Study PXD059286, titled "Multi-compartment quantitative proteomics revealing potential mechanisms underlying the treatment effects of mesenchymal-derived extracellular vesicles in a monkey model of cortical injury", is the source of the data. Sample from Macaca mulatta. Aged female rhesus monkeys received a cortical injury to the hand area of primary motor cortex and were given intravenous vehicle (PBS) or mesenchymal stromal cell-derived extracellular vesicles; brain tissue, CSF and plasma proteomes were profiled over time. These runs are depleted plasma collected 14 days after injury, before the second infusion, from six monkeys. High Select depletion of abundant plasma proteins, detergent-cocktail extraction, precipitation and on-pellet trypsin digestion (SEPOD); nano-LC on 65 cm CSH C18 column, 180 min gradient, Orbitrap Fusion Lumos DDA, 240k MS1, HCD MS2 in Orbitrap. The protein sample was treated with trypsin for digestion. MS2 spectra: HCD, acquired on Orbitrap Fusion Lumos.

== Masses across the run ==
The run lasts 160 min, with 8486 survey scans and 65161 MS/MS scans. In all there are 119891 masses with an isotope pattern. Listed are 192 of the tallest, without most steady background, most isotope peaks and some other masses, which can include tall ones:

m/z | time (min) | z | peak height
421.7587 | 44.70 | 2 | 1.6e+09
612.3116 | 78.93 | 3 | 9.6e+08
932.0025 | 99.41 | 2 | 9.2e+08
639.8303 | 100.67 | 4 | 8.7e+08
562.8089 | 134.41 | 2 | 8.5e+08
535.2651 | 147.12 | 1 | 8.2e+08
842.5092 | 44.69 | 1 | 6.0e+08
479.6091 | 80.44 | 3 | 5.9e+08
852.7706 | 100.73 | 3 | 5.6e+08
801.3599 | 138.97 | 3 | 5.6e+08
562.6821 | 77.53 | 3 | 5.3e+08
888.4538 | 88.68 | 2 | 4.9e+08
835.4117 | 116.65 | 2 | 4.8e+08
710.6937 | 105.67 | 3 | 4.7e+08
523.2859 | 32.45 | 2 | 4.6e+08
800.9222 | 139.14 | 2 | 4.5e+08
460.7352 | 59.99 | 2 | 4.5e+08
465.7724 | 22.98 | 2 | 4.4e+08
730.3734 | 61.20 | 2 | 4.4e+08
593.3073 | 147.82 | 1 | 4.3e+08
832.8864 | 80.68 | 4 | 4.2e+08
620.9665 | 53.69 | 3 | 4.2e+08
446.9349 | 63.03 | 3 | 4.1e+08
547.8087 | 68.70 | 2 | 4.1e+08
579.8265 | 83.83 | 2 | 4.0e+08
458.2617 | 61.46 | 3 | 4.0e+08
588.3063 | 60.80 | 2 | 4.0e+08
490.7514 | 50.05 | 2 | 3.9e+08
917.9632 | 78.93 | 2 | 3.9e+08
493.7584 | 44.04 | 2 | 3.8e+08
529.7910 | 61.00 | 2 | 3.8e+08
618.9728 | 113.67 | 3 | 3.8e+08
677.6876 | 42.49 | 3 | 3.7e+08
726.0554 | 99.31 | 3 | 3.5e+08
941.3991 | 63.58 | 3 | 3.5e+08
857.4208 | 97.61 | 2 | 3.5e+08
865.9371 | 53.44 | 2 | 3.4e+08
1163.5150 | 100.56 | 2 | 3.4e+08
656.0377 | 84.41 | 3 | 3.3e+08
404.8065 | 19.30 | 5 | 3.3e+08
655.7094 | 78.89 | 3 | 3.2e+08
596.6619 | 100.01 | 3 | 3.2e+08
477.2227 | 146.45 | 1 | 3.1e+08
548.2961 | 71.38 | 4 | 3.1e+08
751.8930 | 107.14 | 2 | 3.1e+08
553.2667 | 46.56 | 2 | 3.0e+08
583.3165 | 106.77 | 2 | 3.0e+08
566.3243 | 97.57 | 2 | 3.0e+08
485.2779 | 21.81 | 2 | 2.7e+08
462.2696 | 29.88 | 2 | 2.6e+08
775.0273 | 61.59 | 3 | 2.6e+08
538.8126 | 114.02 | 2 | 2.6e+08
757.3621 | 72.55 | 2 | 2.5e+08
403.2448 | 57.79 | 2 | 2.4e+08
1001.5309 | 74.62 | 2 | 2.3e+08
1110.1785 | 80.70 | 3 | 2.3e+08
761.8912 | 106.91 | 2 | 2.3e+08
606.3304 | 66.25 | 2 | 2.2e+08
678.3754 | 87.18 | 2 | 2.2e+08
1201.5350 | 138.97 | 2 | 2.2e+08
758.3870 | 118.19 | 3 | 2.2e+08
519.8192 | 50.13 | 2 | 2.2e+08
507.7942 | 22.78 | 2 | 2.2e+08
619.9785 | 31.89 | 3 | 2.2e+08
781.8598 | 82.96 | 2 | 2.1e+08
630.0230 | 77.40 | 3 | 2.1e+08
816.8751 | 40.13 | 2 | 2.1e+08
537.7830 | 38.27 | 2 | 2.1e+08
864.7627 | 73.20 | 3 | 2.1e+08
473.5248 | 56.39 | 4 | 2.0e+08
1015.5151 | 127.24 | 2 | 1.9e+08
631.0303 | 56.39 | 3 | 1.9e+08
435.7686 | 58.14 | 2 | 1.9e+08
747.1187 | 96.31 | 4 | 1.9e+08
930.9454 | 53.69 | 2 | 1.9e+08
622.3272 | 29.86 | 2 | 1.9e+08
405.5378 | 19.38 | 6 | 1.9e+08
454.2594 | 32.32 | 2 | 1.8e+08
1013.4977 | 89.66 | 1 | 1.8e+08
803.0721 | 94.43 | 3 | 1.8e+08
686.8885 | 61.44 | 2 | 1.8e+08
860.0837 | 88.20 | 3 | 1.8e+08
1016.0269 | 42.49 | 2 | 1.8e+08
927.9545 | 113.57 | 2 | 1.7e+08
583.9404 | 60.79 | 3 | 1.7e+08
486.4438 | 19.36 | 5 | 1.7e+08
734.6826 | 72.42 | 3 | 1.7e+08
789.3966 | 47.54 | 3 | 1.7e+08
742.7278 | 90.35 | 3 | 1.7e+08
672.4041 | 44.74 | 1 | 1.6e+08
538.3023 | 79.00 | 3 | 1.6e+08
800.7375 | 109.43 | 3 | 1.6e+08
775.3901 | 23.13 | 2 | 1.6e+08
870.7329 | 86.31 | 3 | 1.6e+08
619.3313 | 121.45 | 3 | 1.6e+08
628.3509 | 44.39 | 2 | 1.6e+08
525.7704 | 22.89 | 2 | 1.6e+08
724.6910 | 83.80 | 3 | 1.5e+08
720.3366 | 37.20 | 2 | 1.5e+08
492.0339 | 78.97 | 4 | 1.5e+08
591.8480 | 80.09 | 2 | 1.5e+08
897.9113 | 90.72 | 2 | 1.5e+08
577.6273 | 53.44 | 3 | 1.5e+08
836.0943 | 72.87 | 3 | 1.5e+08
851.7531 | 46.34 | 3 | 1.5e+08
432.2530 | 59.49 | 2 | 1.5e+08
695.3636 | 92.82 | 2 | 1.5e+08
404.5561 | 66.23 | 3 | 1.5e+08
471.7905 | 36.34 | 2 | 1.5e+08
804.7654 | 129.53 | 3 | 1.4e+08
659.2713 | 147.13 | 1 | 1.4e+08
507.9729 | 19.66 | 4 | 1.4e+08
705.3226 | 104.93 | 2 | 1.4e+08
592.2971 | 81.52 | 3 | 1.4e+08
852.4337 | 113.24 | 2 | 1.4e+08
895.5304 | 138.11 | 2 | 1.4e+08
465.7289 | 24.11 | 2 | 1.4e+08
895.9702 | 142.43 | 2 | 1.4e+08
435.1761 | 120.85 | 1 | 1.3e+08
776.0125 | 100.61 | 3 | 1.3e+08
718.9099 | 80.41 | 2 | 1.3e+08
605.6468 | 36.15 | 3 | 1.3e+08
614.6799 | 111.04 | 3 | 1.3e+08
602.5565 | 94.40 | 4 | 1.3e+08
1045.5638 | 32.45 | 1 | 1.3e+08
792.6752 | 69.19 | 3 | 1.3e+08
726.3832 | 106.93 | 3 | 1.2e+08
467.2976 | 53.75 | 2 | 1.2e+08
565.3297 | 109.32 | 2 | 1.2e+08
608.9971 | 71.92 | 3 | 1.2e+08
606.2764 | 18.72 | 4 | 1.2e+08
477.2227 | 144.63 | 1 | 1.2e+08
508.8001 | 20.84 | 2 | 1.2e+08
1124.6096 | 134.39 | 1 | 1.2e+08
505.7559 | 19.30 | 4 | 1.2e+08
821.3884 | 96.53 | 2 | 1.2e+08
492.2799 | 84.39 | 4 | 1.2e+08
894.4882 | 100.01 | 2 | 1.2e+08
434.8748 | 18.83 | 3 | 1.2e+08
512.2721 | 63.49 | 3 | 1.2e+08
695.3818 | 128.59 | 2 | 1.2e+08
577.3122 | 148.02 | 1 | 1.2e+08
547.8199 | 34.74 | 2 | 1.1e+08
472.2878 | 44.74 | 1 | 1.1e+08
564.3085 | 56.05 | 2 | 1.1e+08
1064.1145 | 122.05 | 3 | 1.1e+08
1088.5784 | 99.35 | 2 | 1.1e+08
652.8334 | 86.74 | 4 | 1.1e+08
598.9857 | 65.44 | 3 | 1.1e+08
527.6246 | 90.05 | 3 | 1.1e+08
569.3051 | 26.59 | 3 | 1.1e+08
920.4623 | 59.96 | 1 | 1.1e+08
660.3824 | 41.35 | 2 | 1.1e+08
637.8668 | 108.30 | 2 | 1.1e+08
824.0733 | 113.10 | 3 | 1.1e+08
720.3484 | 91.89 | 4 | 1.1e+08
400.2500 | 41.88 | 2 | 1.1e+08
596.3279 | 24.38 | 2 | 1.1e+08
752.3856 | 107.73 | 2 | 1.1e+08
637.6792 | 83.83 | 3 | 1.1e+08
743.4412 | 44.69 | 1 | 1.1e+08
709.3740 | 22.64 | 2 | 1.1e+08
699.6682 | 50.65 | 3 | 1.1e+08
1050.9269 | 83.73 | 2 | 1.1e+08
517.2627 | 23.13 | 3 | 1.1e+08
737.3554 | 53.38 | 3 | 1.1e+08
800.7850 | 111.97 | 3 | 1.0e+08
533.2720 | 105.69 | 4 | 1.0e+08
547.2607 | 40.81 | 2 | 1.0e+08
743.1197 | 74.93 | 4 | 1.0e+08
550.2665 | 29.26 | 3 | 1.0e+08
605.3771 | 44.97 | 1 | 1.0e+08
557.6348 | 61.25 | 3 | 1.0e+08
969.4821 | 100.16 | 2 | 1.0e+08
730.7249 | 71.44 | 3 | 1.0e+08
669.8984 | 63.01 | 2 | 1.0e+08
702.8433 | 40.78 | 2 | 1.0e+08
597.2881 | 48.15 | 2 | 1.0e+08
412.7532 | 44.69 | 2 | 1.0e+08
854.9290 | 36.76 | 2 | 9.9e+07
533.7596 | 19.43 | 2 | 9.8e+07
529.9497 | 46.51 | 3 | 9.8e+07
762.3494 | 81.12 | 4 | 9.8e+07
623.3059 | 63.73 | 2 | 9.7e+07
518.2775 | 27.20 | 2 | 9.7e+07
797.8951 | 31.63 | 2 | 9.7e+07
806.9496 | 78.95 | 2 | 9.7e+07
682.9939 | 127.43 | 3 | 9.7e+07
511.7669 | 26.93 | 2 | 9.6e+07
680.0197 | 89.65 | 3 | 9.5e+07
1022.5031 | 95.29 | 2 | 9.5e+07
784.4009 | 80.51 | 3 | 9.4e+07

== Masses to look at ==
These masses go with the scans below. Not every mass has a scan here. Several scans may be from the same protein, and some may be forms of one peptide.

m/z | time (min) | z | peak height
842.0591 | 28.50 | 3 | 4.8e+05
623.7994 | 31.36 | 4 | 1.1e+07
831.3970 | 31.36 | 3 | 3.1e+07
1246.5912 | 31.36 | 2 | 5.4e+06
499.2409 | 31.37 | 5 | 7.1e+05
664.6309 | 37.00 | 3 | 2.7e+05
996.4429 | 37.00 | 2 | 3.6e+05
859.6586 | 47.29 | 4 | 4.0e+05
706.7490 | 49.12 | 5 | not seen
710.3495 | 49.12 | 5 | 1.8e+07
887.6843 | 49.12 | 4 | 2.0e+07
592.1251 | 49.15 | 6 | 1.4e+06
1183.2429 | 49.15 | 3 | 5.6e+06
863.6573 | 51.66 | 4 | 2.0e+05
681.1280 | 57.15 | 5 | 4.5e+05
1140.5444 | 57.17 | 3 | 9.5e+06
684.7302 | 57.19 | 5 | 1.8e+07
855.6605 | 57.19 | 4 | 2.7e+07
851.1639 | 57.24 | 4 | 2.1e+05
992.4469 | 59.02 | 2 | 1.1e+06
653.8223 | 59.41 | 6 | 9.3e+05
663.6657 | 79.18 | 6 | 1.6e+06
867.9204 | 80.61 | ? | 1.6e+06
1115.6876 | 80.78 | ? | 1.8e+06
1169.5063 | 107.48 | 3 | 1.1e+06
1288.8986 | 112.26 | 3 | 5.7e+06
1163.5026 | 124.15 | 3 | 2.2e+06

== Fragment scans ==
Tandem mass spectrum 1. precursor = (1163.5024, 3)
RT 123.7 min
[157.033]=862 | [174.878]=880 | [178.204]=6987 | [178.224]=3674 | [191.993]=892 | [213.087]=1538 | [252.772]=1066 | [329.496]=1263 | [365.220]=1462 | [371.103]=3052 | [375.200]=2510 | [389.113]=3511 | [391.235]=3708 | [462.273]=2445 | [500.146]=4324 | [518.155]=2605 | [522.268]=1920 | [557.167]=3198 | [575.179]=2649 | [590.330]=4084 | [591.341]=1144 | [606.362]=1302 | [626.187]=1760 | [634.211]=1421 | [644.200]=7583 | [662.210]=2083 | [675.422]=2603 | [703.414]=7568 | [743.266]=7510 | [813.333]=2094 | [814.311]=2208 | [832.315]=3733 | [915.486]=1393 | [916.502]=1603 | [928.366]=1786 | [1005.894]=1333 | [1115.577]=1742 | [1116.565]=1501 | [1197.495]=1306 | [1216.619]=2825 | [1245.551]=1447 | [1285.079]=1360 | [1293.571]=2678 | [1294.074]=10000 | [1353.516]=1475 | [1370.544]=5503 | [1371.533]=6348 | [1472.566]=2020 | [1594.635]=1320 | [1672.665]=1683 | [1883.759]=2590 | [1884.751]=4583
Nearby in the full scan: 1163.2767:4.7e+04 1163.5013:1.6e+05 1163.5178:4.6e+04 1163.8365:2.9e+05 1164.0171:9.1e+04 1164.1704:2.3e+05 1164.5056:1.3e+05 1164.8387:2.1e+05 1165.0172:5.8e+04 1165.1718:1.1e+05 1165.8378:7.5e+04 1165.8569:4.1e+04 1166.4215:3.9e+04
Assignment: C[+39.9949]SGTEGSVAAPPPVAQLPDAETPSEEDC[+57.0215]MFGNGK (35%)
From: Plasminogen (PLG, P12545), if the peptide is right
Annotation: 213.087 [internal PD] | 365.220 [internal PPVA] | 371.103 [b4-H2O] | 375.200 [y4] | 389.113 [b4] | 391.235 [internal PPPV] | 462.273 [internal PPPVA] | 500.146 [b5-H2O] | 518.155 [b5] | 522.268 [y5] | 557.167 [b6-H2O] | 575.179 [b6] | 590.330 [internal PPPVAQ] | 606.362 [internal PPVAQL] | 634.211 [a7] | 644.200 [b7-H2O] | 662.210 [b7] | 743.266 [b8-H2O] | 813.333 [y7] | 814.311 [b9-H2O] | 832.315 [b9] | 928.366 [y8] | 1285.079 [y24-NH3^2+] | 1293.571 [b14] | 1353.516 [y12-NH3] | 1370.544 [y12] | 1883.759 [y17] | 1884.751 [y17 isotope]

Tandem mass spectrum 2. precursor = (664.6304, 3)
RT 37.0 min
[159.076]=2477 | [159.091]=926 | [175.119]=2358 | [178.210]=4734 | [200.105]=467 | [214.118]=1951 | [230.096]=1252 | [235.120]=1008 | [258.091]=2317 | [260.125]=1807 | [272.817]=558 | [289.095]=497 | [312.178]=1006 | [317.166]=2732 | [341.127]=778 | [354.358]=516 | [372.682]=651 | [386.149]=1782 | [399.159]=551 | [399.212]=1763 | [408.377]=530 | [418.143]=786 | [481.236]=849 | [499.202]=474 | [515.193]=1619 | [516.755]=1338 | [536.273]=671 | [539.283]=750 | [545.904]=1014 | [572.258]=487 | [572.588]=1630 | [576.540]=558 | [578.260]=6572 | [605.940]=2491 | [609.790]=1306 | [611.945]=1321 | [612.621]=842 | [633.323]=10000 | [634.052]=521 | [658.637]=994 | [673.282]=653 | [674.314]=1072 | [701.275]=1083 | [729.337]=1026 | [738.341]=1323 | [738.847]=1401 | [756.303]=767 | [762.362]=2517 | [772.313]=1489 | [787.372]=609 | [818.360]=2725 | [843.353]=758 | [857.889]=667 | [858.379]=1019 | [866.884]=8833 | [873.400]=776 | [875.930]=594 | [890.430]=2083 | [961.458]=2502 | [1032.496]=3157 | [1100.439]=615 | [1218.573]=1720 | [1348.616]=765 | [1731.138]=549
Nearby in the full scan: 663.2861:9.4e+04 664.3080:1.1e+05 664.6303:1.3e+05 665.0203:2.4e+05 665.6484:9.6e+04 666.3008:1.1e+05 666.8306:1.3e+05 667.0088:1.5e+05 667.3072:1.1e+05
Assignment: TGTPC[+57.0215]QEWAAQEPHSHR (99%)
From: Plasminogen (PLG, P12545)
Annotation: 159.076 [b2] | 159.091 [immonium W] | 175.119 [y1] | 200.105 [y3^2+] | 230.096 [internal PC[+57.0215]-CO] | 235.120 [internal PH] | 258.091 [internal PC[+57.0215]] | 260.125 [b3] | 289.095 [internal C[+57.0215]Q] | 312.178 [y2] | 317.166 [y5^2+] | 372.682 [y6-H2O^2+] | 386.149 [internal PC[+57.0215]Q] | 399.212 [y3] | 418.143 [internal C[+57.0215]QE] | 481.236 [y8^2+] | 499.202 [b5-H2O] | 515.193 [internal PC[+57.0215]QE] | 516.755 [y9^2+] | 536.273 [y4] | 578.260 [y14^3+] | 609.790 [y10^2+] | 611.945 [y15^3+] | 633.323 [y5] | 658.637 [precursor-H2O^3+] | 674.314 [y11^2+] | 701.275 [internal PC[+57.0215]QEW] | 729.337 [y12-H2O^2+] | 738.341 [y12^2+] | 738.847 [y12^2+ isotope] | 756.303 [b7-H2O] | 762.362 [y6] | 772.313 [internal PC[+57.0215]QEWA] | 818.360 [y13^2+] | 857.889 [y14-H2O^2+] | 858.379 [y14-NH3^2+] | 866.884 [y14^2+] | 873.400 [y7-NH3] | 890.430 [y7] | 961.458 [y8] | 1032.496 [y9] | 1218.573 [y10]

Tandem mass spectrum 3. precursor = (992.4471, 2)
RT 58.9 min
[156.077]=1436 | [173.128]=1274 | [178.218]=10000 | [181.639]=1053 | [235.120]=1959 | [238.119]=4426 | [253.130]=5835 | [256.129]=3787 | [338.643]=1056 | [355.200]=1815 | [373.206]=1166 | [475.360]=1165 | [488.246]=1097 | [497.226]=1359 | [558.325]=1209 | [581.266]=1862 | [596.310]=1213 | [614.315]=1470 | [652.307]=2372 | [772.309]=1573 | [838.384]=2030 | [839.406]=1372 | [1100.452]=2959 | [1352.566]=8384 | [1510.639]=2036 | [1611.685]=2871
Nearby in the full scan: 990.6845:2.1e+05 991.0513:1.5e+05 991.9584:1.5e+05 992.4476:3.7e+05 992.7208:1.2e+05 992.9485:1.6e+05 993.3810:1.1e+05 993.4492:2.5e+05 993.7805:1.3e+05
Assignment: ATTVTGTPC[+57.0215]QEWAAQEPH (90%)
From: Plasminogen (PLG, P12545)
Annotation: 156.077 [y1] | 235.120 [y2-H2O] | 253.130 [y2] | 256.129 [b3-H2O] | 355.200 [b4-H2O] | 373.206 [b4] | 581.266 [y5] | 614.315 [b7-H2O] | 652.307 [y6] | 772.309 [internal PC[+57.0215]QEWA] | 838.384 [y7] | 1352.566 [y11] | 1510.639 [y13] | 1611.685 [y14]

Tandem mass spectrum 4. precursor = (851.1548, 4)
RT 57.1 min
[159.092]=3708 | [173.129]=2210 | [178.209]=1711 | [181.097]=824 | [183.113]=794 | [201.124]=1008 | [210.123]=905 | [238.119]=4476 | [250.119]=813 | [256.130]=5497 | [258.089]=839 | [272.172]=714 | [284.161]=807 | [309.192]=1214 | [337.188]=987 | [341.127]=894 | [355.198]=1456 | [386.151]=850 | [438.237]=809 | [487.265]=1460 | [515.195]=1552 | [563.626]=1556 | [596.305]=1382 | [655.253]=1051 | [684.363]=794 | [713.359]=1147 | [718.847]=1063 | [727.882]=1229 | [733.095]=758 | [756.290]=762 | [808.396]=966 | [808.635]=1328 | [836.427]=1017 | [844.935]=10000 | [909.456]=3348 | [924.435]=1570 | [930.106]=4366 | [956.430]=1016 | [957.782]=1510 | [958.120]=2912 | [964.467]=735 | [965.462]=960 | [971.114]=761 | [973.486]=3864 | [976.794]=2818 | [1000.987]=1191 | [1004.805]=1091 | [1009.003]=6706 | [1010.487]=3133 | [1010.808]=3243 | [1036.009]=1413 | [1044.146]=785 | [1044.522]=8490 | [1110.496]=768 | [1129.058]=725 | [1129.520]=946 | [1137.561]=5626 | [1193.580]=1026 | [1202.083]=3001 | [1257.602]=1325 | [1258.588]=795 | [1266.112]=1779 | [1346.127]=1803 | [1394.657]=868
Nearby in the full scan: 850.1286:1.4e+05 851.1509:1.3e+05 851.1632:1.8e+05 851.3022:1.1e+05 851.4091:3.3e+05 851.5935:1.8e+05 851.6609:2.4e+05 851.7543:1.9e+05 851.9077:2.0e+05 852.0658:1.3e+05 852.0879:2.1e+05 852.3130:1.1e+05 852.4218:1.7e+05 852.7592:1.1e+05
Assignment: unassigned

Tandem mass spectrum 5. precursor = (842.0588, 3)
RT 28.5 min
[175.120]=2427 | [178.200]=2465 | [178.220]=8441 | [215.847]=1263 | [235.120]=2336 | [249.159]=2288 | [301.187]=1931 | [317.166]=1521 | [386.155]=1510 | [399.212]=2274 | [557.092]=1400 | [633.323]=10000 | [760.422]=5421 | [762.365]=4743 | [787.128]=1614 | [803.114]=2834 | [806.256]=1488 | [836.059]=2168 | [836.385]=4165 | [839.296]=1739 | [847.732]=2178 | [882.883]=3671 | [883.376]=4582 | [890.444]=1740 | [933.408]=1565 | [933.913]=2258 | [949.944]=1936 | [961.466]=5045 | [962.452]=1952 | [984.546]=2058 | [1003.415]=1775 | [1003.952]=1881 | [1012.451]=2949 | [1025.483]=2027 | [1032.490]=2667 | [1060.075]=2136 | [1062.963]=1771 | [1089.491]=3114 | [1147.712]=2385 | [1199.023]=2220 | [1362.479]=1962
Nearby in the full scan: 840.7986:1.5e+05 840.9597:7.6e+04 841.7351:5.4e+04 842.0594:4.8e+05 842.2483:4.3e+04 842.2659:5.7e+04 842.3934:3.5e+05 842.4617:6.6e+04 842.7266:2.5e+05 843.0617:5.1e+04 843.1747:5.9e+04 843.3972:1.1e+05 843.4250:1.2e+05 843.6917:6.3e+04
Assignment: KATTVTGTPC[+57.0215]QEW[+31.9898]AAQEPHSHR (35%)
From: Plasminogen (PLG, P12545), if the peptide is right
Annotation: 175.120 [y1] | 235.120 [internal PH] | 301.187 [b3] | 317.166 [y5^2+] | 399.212 [y3] | 633.323 [y5] | 760.422 [b8] | 762.365 [y6] | 836.059 [precursor-H2O^3+] | 836.385 [precursor-NH3^3+] | 882.883 [y14^2+] | 933.408 [y15^2+] | 933.913 [y15^2+ isotope] | 961.466 [y8] | 1012.451 [y17^2+] | 1032.490 [y9]

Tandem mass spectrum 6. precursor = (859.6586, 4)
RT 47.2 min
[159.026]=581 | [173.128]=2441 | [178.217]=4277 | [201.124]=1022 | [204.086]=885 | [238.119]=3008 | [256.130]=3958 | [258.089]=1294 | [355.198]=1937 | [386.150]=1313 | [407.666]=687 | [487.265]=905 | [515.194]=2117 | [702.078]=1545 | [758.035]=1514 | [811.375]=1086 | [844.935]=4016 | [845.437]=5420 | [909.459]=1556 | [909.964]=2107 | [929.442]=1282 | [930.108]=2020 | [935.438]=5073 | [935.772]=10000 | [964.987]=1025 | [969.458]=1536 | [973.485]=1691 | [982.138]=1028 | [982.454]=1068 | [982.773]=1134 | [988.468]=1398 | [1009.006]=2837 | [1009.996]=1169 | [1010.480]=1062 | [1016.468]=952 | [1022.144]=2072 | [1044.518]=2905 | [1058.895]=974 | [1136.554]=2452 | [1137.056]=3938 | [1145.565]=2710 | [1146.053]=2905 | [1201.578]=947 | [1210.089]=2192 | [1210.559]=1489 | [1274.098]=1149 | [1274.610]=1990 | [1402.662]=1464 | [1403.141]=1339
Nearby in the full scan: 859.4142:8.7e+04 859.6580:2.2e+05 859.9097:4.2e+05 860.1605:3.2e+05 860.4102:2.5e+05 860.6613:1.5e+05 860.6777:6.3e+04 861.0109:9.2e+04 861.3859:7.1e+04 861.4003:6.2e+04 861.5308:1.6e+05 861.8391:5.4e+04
Assignment: ATTVTGTPC[+57.0215]QEW[+15.9949]AAQEPHSHRIFTPETNPR (40%)
From: Plasminogen (PLG, P12545), if the peptide is right
Annotation: 256.130 [b3-H2O] | 355.198 [b4-H2O] | 386.150 [internal PC[+57.0215]Q] | 487.265 [y4] | 515.194 [internal PC[+57.0215]QE] | 844.935 [y14^2+] | 845.437 [y14^2+ isotope] | 909.459 [y15^2+] | 909.964 [y15^2+ isotope] | 935.438 [y23^3+] | 935.772 [y23^3+ isotope] | 964.987 [y16-NH3^2+] | 973.485 [y16^2+] | 1009.006 [y17^2+] | 1044.518 [y18^2+] | 1136.554 [y19-H2O^2+] | 1137.056 [y19-NH3^2+] | 1145.565 [y19^2+] | 1201.578 [y20-NH3^2+] | 1210.089 [y20^2+] | 1274.098 [y21^2+] | 1274.610 [y21^2+ isotope] | 1402.662 [y23^2+]

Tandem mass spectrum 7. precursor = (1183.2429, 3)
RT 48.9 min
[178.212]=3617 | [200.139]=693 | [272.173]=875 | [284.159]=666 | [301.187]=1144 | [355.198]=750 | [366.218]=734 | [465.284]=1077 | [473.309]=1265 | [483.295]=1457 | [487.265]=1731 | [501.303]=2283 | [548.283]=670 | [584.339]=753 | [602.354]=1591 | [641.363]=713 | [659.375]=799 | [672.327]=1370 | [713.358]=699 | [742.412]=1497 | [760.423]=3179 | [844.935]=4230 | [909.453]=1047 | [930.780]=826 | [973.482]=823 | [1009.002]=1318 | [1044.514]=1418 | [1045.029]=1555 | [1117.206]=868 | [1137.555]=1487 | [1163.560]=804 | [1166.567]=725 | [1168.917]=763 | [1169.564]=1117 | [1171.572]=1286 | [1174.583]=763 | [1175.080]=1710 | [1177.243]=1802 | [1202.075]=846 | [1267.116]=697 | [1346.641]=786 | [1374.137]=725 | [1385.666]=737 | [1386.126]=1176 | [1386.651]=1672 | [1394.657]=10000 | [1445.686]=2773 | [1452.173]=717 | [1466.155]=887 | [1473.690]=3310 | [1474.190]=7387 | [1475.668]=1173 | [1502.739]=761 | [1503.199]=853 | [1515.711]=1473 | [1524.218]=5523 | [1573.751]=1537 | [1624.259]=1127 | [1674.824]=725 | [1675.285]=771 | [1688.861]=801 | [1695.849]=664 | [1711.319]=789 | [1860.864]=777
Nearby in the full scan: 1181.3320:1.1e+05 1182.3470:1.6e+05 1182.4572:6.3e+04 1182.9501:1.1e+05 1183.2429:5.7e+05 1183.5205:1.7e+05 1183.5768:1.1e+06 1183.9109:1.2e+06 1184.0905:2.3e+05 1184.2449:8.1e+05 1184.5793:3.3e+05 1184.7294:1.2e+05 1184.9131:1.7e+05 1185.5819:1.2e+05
Assignment: KATTVTGTPC[+57.0215]QEWAAQEPHSHRIFTPETNPR (98%)
From: Plasminogen (PLG, P12545)
Annotation: 200.139 [b2] | 272.173 [y2] | 284.159 [b3-NH3] | 301.187 [b3] | 473.309 [a5] | 483.295 [b5-H2O] | 487.265 [y4] | 501.303 [b5] | 584.339 [b6-H2O] | 602.354 [b6] | 641.363 [b7-H2O] | 659.375 [b7] | 713.358 [y6] | 742.412 [b8-H2O] | 760.423 [b8] | 844.935 [y14^2+] | 909.453 [y15^2+] | 973.482 [y16^2+] | 1009.002 [y17^2+] | 1044.514 [y18^2+] | 1137.555 [y19^2+] | 1177.243 [precursor-H2O^3+] | 1202.075 [y20^2+] | 1385.666 [y23-H2O^2+] | 1386.126 [y23-NH3^2+] | 1394.657 [y23^2+] | 1473.690 [y25^2+] | 1474.190 [y25^2+ isotope] | 1515.711 [y26-NH3^2+] | 1524.218 [y26^2+] | 1573.751 [y27^2+] | 1624.259 [y28^2+] | 1674.824 [y29^2+] | 1688.861 [y14]

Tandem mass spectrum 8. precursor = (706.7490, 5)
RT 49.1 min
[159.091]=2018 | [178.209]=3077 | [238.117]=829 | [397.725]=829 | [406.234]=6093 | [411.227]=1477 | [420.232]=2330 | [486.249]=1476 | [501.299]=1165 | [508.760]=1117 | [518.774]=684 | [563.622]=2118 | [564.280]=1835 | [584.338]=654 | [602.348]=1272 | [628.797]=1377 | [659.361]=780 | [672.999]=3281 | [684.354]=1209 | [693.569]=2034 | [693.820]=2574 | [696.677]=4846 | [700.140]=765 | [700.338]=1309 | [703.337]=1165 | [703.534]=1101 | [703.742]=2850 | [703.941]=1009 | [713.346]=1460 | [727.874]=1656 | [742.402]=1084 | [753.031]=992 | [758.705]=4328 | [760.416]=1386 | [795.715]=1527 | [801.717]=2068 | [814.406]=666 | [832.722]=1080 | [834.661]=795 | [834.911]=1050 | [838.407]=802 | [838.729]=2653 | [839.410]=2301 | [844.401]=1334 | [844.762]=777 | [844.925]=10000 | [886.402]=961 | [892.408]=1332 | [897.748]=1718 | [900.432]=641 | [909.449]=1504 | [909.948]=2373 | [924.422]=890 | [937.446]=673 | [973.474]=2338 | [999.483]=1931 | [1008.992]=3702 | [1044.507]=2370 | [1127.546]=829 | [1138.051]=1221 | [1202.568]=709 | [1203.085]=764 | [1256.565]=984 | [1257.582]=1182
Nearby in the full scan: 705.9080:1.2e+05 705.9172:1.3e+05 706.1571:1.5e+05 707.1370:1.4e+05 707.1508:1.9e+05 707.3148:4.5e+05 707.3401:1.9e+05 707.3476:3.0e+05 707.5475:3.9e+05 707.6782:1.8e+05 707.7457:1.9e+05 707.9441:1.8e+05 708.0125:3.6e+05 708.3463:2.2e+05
Relative to scan 7, this peptide measures about 18.00 Da lighter. The peaks in common include that scan's b6, b7, y6, y14^2+, y15^2+, y16^2+, y17^2+ and y18^2+.
Assignment: KATTVTGT[-18.0106]PC[+57.0215]QEWAAQEPHSHRIFTPETNPR (55%); alternatively KATTVTGTPC[+57.0215]QE[-18.0106]WAAQEPHSHRIFTPETNPR (15%); alternatively KATTVT[-18.0106]GTPC[+57.0215]QEWAAQEPHSHRIFTPETNPR (5%)
The doubt is over which residue is modified.
From: Plasminogen (PLG, P12545), if the peptide is right
Annotation (first sequence): 159.091 [immonium W] | 238.117 [internal GT[-18.0106]P] | 411.227 [b9-H2O^2+] | 420.232 [b9^2+] | 501.299 [b5] | 563.622 [y14^3+] | 564.280 [b11^2+] | 584.338 [b6-H2O] | 602.348 [b6] | 628.797 [b12^2+] | 659.361 [b7] | 672.999 [y17^3+] | 684.354 [y11^2+] | 696.677 [y18^3+] | 703.337 [precursor-NH3^5+] | 703.534 [precursor-NH3^5+ isotope] | 713.346 [y6] | 727.874 [y12^2+] | 742.402 [b8] | 758.705 [y19^3+] | 801.717 [y20^3+] | 814.406 [y7] | 844.401 [y21^3+] | 844.925 [y14^2+] | 897.748 [y22^3+] | 900.432 [y15-H2O^2+] | 909.449 [y15^2+] | 909.948 [y15^2+ isotope] | 973.474 [y16^2+] | 999.483 [b10] | 1008.992 [y17^2+] | 1044.507 [y18^2+] | 1127.546 [b11] | 1256.565 [b12] | 1257.582 [y21-NH3^2+]

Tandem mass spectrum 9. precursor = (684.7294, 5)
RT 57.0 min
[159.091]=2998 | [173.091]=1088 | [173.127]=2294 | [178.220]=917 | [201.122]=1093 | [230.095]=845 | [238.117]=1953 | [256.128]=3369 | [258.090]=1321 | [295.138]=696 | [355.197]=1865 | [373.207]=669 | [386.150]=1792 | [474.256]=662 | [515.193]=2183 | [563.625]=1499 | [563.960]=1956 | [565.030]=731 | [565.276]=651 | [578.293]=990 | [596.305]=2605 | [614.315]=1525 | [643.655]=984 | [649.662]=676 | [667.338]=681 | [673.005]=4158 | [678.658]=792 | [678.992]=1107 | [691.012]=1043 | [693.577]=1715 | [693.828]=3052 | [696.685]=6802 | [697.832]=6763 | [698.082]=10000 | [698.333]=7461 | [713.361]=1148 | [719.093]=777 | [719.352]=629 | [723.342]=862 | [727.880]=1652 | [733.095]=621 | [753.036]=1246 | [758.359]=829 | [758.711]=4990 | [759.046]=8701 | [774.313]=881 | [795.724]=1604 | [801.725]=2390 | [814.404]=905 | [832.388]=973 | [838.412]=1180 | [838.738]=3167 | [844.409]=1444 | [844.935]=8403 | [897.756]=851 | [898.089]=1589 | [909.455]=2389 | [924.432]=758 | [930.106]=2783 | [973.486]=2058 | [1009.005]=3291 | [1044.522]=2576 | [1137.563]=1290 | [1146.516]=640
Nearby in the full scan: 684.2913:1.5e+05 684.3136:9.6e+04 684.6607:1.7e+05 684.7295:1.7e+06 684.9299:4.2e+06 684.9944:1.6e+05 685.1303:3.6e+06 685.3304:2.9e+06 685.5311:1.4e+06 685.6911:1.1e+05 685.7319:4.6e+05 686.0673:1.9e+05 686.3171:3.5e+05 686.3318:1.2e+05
Compared with scan 7, the neutral mass is about 128.10 Da lighter. The peaks in common include scan 7's y6, y14^2+, y15^2+, y16^2+, y17^2+, y18^2+ and y19^2+. Moved by the same mass: scan 7's b3 to 173.091 (b2 here), b5 to 373.207 (b4 here), b6 to 474.256 (b5 here).
Assignment: ATTVTGTPC[+57.0215]QEWAAQEPHSHRIFTPETNPR (99%)
From: Plasminogen (PLG, P12545)
Annotation: 159.091 [immonium W] | 173.091 [b2] | 173.127 [internal TV-CO] | 201.122 [internal TV] | 230.095 [internal PC[+57.0215]-CO] | 256.128 [b3-H2O] | 258.090 [internal PC[+57.0215]] | 355.197 [b4-H2O] | 373.207 [b4] | 386.150 [internal PC[+57.0215]Q] | 474.256 [b5] | 515.193 [internal PC[+57.0215]QE] | 563.625 [y14^3+] | 563.960 [y14^3+ isotope] | 614.315 [b7-H2O] | 673.005 [y17^3+] | 696.685 [y18^3+] | 713.361 [y6] | 727.880 [y12^2+] | 758.711 [y19^3+] | 759.046 [y19^3+ isotope] | 801.725 [y20^3+] | 814.404 [y7] | 844.409 [y21^3+] | 844.935 [y14^2+] | 897.756 [y22^3+] | 898.089 [y22^3+ isotope] | 909.455 [y15^2+] | 930.106 [y23^3+] | 973.486 [y16^2+] | 1009.005 [y17^2+] | 1044.522 [y18^2+] | 1137.563 [y19^2+] | 1146.516 [b11]

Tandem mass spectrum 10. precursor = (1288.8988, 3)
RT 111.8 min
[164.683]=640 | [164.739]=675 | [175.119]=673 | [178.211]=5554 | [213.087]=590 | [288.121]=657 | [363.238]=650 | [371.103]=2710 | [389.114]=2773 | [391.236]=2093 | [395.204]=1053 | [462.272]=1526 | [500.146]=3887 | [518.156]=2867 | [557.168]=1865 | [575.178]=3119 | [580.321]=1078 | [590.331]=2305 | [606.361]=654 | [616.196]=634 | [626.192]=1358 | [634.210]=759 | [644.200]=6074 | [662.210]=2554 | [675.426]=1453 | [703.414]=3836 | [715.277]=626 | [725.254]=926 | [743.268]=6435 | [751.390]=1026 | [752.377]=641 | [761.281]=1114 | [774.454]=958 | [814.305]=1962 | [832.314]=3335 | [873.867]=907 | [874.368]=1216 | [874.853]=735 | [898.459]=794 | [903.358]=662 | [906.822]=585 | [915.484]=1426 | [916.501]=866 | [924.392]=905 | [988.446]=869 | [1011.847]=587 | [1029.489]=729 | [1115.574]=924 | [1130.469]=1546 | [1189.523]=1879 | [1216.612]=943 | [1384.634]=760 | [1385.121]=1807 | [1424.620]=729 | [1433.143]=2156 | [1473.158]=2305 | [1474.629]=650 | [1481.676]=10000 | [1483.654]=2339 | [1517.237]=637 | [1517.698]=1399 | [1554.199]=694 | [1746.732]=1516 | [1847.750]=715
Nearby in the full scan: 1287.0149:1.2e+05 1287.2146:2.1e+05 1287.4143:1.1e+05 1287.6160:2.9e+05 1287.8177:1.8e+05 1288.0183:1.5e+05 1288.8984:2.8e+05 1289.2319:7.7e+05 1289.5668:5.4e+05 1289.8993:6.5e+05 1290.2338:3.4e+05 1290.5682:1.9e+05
Assignment: C[+39.9949]SGTEGSVAAPPPVAQLPDAETPSEEDC[+57.0215]MFGNGKGYR (70%)
From: Plasminogen (PLG, P12545), if the peptide is right
Annotation: 175.119 [y1] | 213.087 [internal PD] | 288.121 [internal GTE] | 371.103 [b4-H2O] | 389.114 [b4] | 391.236 [internal PPPV] | 395.204 [y3] | 462.272 [internal PPPVA] | 500.146 [b5-H2O] | 518.156 [b5] | 557.168 [b6-H2O] | 575.178 [b6] | 580.321 [y5] | 590.331 [internal PPPVAQ] | 606.361 [internal PPVAQL] | 634.210 [a7] | 644.200 [b7-H2O] | 662.210 [b7] | 743.268 [b8-H2O] | 751.390 [y7] | 761.281 [b8] | 814.305 [b9-H2O] | 832.314 [b9] | 873.867 [y15^2+] | 874.368 [y15^2+ isotope] | 898.459 [y8] | 903.358 [b10] | 924.392 [y16^2+] | 1029.489 [y9] | 1130.469 [y20^2+] | 1189.523 [y10] | 1384.634 [y25^2+] | 1424.620 [y26-NH3^2+] | 1433.143 [y26^2+] | 1473.158 [y27-NH3^2+] | 1481.676 [y27^2+] | 1746.732 [y15] | 1847.750 [y16]

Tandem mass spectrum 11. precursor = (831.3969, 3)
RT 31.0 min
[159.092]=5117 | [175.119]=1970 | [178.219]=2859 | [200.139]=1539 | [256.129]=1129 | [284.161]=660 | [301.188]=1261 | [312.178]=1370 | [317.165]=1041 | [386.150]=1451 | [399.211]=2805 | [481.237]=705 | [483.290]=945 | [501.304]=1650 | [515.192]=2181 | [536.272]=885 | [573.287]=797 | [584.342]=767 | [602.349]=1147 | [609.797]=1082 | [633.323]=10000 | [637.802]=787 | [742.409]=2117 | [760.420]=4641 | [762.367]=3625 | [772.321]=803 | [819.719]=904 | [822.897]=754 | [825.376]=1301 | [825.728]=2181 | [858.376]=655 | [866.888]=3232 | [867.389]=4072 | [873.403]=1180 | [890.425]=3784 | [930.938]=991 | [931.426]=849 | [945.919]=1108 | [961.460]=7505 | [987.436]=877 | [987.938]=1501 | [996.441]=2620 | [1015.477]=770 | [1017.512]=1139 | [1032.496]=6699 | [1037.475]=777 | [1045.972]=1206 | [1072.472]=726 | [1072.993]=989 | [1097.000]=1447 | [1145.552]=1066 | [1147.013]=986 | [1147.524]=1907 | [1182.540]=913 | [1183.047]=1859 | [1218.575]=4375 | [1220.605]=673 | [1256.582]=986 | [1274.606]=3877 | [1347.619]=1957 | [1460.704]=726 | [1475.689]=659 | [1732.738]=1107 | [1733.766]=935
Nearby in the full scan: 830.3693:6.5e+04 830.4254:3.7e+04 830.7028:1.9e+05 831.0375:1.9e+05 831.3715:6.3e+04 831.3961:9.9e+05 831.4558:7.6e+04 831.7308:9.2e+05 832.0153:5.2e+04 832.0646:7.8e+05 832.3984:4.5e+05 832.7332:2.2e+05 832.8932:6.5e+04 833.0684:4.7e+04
Against scan 2, the neutral mass is about 500.30 Da heavier. The peaks in common include scan 2's y6, y7, y8, y8^2+, y9, y10, y10^2+ and y14^2+. Shifted by that mass: scan 2's b3 to 760.420 (b8 here).
Assignment: KATTVTGTPC[+57.0215]QEWAAQEPHSHR (99%)
From: Plasminogen (PLG, P12545)
Annotation: 159.092 [immonium W] | 175.119 [y1] | 200.139 [b2] | 256.129 [internal GTP] | 284.161 [b3-NH3] | 301.188 [b3] | 312.178 [y2] | 317.165 [y5^2+] | 386.150 [internal PC[+57.0215]Q] | 399.211 [y3] | 481.237 [y8^2+] | 483.290 [b5-H2O] | 501.304 [b5] | 515.192 [internal PC[+57.0215]QE] | 536.272 [y4] | 573.287 [b11^2+] | 584.342 [b6-H2O] | 602.349 [b6] | 609.797 [y10^2+] | 633.323 [y5] | 637.802 [b12^2+] | 742.409 [b8-H2O] | 760.420 [b8] | 762.367 [y6] | 825.728 [precursor-NH3^3+] | 858.376 [y14-NH3^2+] | 866.888 [y14^2+] | 867.389 [y14^2+ isotope] | 873.403 [y7-NH3] | 890.425 [y7] | 945.919 [y16^2+] | 961.460 [y8] | 987.436 [y17-H2O^2+] | 987.938 [y17-NH3^2+] | 996.441 [y17^2+] | 1015.477 [y9-NH3] | 1017.512 [b10] | 1032.496 [y9] | 1037.475 [y18-NH3^2+] | 1045.972 [y18^2+] | 1145.552 [b11] | 1147.013 [y20^2+] | 1147.524 [y20^2+ isotope] | 1182.540 [y21^2+] | 1183.047 [y21^2+ isotope] | 1218.575 [y10] | 1256.582 [b12-H2O] | 1274.606 [b12] | 1347.619 [y11] | 1460.704 [b13] | 1475.689 [y12] | 1732.738 [y14]

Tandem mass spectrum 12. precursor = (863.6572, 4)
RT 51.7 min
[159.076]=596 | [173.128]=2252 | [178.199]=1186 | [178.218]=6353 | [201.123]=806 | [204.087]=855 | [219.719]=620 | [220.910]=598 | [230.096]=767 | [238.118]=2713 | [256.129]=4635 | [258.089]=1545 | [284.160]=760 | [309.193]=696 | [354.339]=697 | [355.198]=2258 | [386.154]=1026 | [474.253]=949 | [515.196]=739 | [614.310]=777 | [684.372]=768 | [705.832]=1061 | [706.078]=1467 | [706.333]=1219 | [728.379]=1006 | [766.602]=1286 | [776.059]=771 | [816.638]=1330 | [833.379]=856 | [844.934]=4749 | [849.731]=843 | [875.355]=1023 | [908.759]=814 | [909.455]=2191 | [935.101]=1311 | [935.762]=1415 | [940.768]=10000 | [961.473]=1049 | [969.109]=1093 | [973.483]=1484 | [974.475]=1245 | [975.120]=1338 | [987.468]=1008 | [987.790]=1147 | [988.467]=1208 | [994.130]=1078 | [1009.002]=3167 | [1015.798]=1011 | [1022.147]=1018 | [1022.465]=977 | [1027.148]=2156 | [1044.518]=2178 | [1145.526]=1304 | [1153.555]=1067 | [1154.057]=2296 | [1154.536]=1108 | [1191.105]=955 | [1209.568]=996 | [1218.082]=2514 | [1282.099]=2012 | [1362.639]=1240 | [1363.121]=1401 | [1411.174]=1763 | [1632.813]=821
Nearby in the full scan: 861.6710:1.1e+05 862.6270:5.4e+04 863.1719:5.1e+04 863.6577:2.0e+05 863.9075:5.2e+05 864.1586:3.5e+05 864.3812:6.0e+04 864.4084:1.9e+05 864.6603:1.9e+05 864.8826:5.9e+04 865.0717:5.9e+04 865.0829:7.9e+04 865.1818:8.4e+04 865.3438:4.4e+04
Assignment: ATTVTGTPC[+57.0215]QEW[+31.9898]AAQEPHSHRIFTPETNPR (40%)
From: Plasminogen (PLG, P12545), if the peptide is right
Annotation: 159.076 [internal TG] | 173.128 [internal TV-CO] | 201.123 [internal TV] | 230.096 [internal PC[+57.0215]-CO] | 256.129 [b3-H2O] | 258.089 [internal PC[+57.0215]] | 355.198 [b4-H2O] | 474.253 [b5] | 614.310 [b7-H2O] | 844.934 [y14^2+] | 909.455 [y15^2+] | 940.768 [y23^3+] | 961.473 [y8] | 973.483 [y16^2+] | 1009.002 [y17^2+] | 1027.148 [y26^3+] | 1044.518 [y18^2+] | 1153.555 [y19^2+] | 1154.057 [y19^2+ isotope] | 1209.568 [y20-NH3^2+] | 1218.082 [y20^2+] | 1282.099 [y21^2+]

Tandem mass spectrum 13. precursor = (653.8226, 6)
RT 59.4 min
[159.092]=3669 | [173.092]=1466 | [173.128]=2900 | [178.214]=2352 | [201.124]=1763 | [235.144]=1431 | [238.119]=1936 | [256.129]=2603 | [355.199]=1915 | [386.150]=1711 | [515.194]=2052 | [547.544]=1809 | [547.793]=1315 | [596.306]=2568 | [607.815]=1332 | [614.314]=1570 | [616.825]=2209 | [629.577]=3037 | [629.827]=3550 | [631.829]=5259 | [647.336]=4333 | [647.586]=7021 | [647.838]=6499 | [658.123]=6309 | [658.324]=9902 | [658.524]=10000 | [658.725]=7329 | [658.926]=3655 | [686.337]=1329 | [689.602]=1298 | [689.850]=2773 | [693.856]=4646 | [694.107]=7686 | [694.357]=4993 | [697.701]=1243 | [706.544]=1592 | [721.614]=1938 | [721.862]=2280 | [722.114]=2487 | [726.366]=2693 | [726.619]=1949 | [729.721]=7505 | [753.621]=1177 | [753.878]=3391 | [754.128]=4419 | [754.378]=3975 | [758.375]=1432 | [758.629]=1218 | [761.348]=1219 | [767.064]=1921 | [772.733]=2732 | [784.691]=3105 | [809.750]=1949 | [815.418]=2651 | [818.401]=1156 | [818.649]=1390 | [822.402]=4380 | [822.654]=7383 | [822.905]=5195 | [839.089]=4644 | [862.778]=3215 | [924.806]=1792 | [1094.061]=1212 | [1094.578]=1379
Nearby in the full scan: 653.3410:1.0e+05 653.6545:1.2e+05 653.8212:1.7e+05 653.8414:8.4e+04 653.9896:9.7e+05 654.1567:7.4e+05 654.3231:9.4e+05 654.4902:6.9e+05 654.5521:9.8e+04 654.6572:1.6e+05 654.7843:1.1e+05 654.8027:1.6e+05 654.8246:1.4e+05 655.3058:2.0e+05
Relative to scan 9, this peptide measures about 498.28 Da heavier. Shared peaks include that scan's b2. Shifted by that mass, divided by the ion's charge: scan 9's y14^2+ to 1094.061 (y19^2+ here), y14^3+ to 729.721 (y19^3+ here), y17^3+ to 839.089 (y22^3+ here), y18^3+ to 862.778 (y23^3+ here), y19^3+ to 924.806 (y24^3+ here).
Assignment: ATTVTGTPC[+57.0215]QEWAAQEPHSHRIFTPETNPRAGLEK (60%)
From: Plasminogen (PLG, P12545), if the peptide is right
Annotation: 159.092 [immonium W] | 173.092 [b2] | 256.129 [b3-H2O] | 355.199 [b4-H2O] | 386.150 [internal PC[+57.0215]Q] | 515.194 [internal PC[+57.0215]QE] | 614.314 [b7-H2O] | 647.838 [y12-H2O^2+] | 721.862 [y13-NH3^2+] | 729.721 [y19^3+] | 772.733 [y20^3+] | 815.418 [y21^3+] | 839.089 [y22^3+] | 862.778 [y23^3+] | 924.806 [y24^3+] | 1094.061 [y19^2+]

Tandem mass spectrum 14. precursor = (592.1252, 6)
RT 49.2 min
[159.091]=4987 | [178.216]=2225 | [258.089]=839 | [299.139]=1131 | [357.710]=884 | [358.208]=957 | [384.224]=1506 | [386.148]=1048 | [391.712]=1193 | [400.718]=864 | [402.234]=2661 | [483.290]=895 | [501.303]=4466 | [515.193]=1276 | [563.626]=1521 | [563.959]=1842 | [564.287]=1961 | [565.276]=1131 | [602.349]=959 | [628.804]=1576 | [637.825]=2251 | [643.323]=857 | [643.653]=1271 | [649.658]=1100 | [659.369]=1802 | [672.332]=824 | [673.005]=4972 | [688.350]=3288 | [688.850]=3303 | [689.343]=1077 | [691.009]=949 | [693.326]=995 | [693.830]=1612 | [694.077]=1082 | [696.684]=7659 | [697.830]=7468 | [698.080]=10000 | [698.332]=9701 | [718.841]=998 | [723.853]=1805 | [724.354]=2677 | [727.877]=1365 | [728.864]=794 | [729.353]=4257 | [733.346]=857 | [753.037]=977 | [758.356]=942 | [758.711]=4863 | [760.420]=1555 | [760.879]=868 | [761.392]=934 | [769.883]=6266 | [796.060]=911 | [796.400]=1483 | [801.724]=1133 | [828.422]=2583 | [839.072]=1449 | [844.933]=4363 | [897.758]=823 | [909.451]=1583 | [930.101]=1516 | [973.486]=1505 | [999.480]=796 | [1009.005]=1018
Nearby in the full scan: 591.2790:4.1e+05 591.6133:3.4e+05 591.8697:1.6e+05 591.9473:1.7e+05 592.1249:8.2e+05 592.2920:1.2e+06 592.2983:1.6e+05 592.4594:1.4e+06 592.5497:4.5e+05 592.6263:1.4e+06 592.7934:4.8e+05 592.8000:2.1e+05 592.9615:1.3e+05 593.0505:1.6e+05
Same neutral mass as scan 7, at another charge and at about the same time. Recurring here: scan 7's b5, b6, b7, b8, y14^2+, y15^2+, y16^2+ and y17^2+.
Assignment: KATTVTGTPC[+57.0215]QEWAAQEPHSHRIFTPETNPR (99%)
From: Plasminogen (PLG, P12545)
Annotation: 159.091 [immonium W] | 384.224 [b4-H2O] | 386.148 [internal PC[+57.0215]Q] | 402.234 [b4] | 483.290 [b5-H2O] | 501.303 [b5] | 515.193 [internal PC[+57.0215]QE] | 563.626 [y14^3+] | 563.959 [y14^3+ isotope] | 602.349 [b6] | 628.804 [b12-H2O^2+] | 659.369 [b7] | 673.005 [y17^3+] | 696.684 [y18^3+] | 727.877 [y12^2+] | 758.711 [y19^3+] | 760.420 [b8] | 796.400 [y13^2+] | 801.724 [y20^3+] | 844.933 [y14^2+] | 897.758 [y22^3+] | 909.451 [y15^2+] | 930.101 [y23^3+] | 973.486 [y16^2+] | 1009.005 [y17^2+]

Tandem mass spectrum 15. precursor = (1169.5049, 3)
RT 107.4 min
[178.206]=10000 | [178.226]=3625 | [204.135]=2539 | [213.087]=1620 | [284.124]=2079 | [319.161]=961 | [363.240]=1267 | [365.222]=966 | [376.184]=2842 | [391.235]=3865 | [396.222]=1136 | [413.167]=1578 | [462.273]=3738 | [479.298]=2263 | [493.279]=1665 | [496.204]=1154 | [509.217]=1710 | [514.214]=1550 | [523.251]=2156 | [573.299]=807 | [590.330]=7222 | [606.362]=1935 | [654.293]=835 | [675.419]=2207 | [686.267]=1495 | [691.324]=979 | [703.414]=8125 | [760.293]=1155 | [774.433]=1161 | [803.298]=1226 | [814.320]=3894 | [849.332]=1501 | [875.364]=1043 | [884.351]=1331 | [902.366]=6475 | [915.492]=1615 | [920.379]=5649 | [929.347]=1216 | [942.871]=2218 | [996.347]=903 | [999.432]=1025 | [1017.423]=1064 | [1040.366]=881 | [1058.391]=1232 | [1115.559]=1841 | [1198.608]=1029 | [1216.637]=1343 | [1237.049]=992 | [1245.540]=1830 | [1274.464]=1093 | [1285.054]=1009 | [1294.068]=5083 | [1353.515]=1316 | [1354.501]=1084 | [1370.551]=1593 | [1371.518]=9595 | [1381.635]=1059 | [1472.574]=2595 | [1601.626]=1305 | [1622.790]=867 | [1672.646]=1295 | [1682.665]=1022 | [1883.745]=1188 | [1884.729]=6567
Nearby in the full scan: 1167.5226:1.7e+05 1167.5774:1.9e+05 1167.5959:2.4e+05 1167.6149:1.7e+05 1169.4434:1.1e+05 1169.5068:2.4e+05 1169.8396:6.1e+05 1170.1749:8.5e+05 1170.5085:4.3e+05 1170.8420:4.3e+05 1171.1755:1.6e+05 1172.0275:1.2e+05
Assignment: C[+57.0215]SGTEGSVAAPPPVAQLPDAETPSEEDC[+57.0215]MFGN[+0.9840]GK (99%)
From: Plasminogen (PLG, P12545)
Annotation: 204.135 [y2] | 213.087 [internal PD] | 284.124 [internal PDA] | 319.161 [y3] | 376.184 [y4] | 391.235 [internal PPPV] | 396.222 [internal PVAQ] | 413.167 [internal PDAE] | 462.273 [internal PPPVA] | 493.279 [internal PPVAQ] | 514.214 [internal PDAET] | 523.251 [y5] | 590.330 [internal PPPVAQ] | 606.362 [internal PPVAQL] | 654.293 [y6] | 686.267 [y12^2+] | 760.293 [b8-H2O] | 814.320 [y7] | 849.332 [b9] | 902.366 [b10-H2O] | 920.379 [b10] | 929.347 [y8] | 942.871 [y17^2+] | 999.432 [b11-H2O] | 1017.423 [b11] | 1040.366 [y9-H2O] | 1058.391 [y9] | 1245.540 [y23^2+] | 1274.464 [y11] | 1285.054 [y24-H2O^2+] | 1294.068 [y24^2+] | 1353.515 [y12-H2O] | 1354.501 [y12-NH3] | 1371.518 [y12] | 1381.635 [b15] | 1472.574 [y13] | 1601.626 [y14] | 1622.790 [b17] | 1672.646 [y15] | 1884.729 [y17]

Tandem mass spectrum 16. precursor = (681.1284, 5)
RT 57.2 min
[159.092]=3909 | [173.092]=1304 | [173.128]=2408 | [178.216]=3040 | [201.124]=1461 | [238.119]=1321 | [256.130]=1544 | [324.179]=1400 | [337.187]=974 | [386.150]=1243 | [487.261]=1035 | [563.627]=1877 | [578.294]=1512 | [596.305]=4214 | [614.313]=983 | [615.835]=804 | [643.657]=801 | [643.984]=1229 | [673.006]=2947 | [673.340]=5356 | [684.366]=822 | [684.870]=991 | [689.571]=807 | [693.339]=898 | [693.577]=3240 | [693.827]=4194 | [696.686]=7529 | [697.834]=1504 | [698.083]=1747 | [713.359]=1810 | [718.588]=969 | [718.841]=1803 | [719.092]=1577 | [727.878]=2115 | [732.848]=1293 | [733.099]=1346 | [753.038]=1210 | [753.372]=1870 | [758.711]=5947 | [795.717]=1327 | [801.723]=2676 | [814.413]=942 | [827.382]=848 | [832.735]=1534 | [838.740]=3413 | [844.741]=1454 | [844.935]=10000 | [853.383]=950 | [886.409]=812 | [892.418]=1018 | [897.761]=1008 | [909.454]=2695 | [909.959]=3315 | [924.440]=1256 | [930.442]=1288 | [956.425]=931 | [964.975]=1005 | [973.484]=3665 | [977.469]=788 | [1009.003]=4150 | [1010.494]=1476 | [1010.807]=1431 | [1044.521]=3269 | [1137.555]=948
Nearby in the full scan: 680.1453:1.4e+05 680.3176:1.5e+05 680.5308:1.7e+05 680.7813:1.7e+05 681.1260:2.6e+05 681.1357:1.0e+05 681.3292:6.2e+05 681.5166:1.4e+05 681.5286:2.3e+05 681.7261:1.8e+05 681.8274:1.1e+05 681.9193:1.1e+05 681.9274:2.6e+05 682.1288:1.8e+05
Compared with scan 9, this peptide measures about 18.00 Da lighter. Shared peaks include scan 9's y17^2+, y17^3+, y18^2+, y18^3+, y19^2+, y19^3+, y20^3+ and y22^3+.
Assignment: ATT[-18.0106]VTGTPC[+57.0215]QEWAAQEPHSHRIFTPETNPR (75%); alternatively AT[-18.0106]TVTGTPC[+57.0215]QEWAAQEPHSHRIFTPETNPR (10%)
The doubt is over which residue is modified.
From: Plasminogen (PLG, P12545)
Annotation (first sequence): 159.092 [immonium W] | 173.092 [b2] | 173.128 [internal VT-CO] | 201.124 [internal VT] | 238.119 [b3-H2O] | 256.130 [b3] | 337.187 [b4-H2O] | 386.150 [internal PC[+57.0215]Q] | 487.261 [y4] | 563.627 [y14^3+] | 596.305 [b7-H2O] | 614.313 [b7] | 615.835 [y10^2+] | 673.006 [y17^3+] | 673.340 [y17^3+ isotope] | 684.366 [y11^2+] | 684.870 [y11^2+ isotope] | 696.686 [y18^3+] | 713.359 [y6] | 727.878 [y12^2+] | 758.711 [y19^3+] | 801.723 [y20^3+] | 814.413 [y7] | 844.935 [y14^2+] | 853.383 [b9-H2O] | 897.761 [y22^3+] | 909.454 [y15^2+] | 909.959 [y15^2+ isotope] | 964.975 [y16-NH3^2+] | 973.484 [y16^2+] | 1009.003 [y17^2+] | 1044.521 [y18^2+] | 1137.555 [y19^2+]

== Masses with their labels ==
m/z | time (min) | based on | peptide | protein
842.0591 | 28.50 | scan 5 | KATTVTGTPC[+57.0215]QEW[+31.9898]AAQEPHSHR (only a guess) | PLG, if the peptide is right
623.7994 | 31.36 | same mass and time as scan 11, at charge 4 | KATTVTGTPC[+57.0215]QEWAAQEPHSHR | PLG
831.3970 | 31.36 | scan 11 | KATTVTGTPC[+57.0215]QEWAAQEPHSHR | PLG
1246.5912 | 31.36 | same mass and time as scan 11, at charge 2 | KATTVTGTPC[+57.0215]QEWAAQEPHSHR | PLG
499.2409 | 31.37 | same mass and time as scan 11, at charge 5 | KATTVTGTPC[+57.0215]QEWAAQEPHSHR | PLG
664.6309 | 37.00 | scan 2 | TGTPC[+57.0215]QEWAAQEPHSHR | PLG
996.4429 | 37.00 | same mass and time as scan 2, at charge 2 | TGTPC[+57.0215]QEWAAQEPHSHR | PLG
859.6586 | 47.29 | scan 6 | ATTVTGTPC[+57.0215]QEW[+15.9949]AAQEPHSHRIFTPETNPR (only a guess) | PLG, if the peptide is right
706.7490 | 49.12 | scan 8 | KATTVTGT[-18.0106]PC[+57.0215]QEWAAQEPHSHRIFTPETNPR (uncertain) | PLG, if the peptide is right
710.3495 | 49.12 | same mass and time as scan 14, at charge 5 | KATTVTGTPC[+57.0215]QEWAAQEPHSHRIFTPETNPR | PLG
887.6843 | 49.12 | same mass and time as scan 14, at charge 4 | KATTVTGTPC[+57.0215]QEWAAQEPHSHRIFTPETNPR | PLG
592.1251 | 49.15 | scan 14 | KATTVTGTPC[+57.0215]QEWAAQEPHSHRIFTPETNPR | PLG
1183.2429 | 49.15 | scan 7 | KATTVTGTPC[+57.0215]QEWAAQEPHSHRIFTPETNPR | PLG
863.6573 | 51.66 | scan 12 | ATTVTGTPC[+57.0215]QEW[+31.9898]AAQEPHSHRIFTPETNPR (only a guess) | PLG, if the peptide is right
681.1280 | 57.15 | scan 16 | ATT[-18.0106]VTGTPC[+57.0215]QEWAAQEPHSHRIFTPETNPR (site uncertain) | PLG
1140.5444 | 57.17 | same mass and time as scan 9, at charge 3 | ATTVTGTPC[+57.0215]QEWAAQEPHSHRIFTPETNPR | PLG
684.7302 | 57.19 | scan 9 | ATTVTGTPC[+57.0215]QEWAAQEPHSHRIFTPETNPR | PLG
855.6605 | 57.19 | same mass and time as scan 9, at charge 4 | ATTVTGTPC[+57.0215]QEWAAQEPHSHRIFTPETNPR | PLG
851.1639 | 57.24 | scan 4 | not assigned | -
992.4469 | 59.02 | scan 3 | ATTVTGTPC[+57.0215]QEWAAQEPH | PLG
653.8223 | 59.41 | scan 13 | ATTVTGTPC[+57.0215]QEWAAQEPHSHRIFTPETNPRAGLEK (uncertain) | PLG, if the peptide is right
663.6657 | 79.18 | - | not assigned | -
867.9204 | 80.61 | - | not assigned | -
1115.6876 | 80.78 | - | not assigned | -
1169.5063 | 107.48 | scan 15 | C[+57.0215]SGTEGSVAAPPPVAQLPDAETPSEEDC[+57.0215]MFGN[+0.9840]GK | PLG
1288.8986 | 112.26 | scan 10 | C[+39.9949]SGTEGSVAAPPPVAQLPDAETPSEEDC[+57.0215]MFGNGKGYR (uncertain) | PLG, if the peptide is right
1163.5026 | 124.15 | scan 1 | C[+39.9949]SGTEGSVAAPPPVAQLPDAETPSEEDC[+57.0215]MFGNGK (only a guess) | PLG, if the peptide is right

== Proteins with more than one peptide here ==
- Scans 2, 3, 7, 9, 11, 14, 15 and 16: 6 peptides of Plasminogen (PLG, P12545). These scans cover residues 454-487 and 493-523 of its 810 residues. Scans 1, 5, 6, 8, 10, 12 and 13 may belong here too.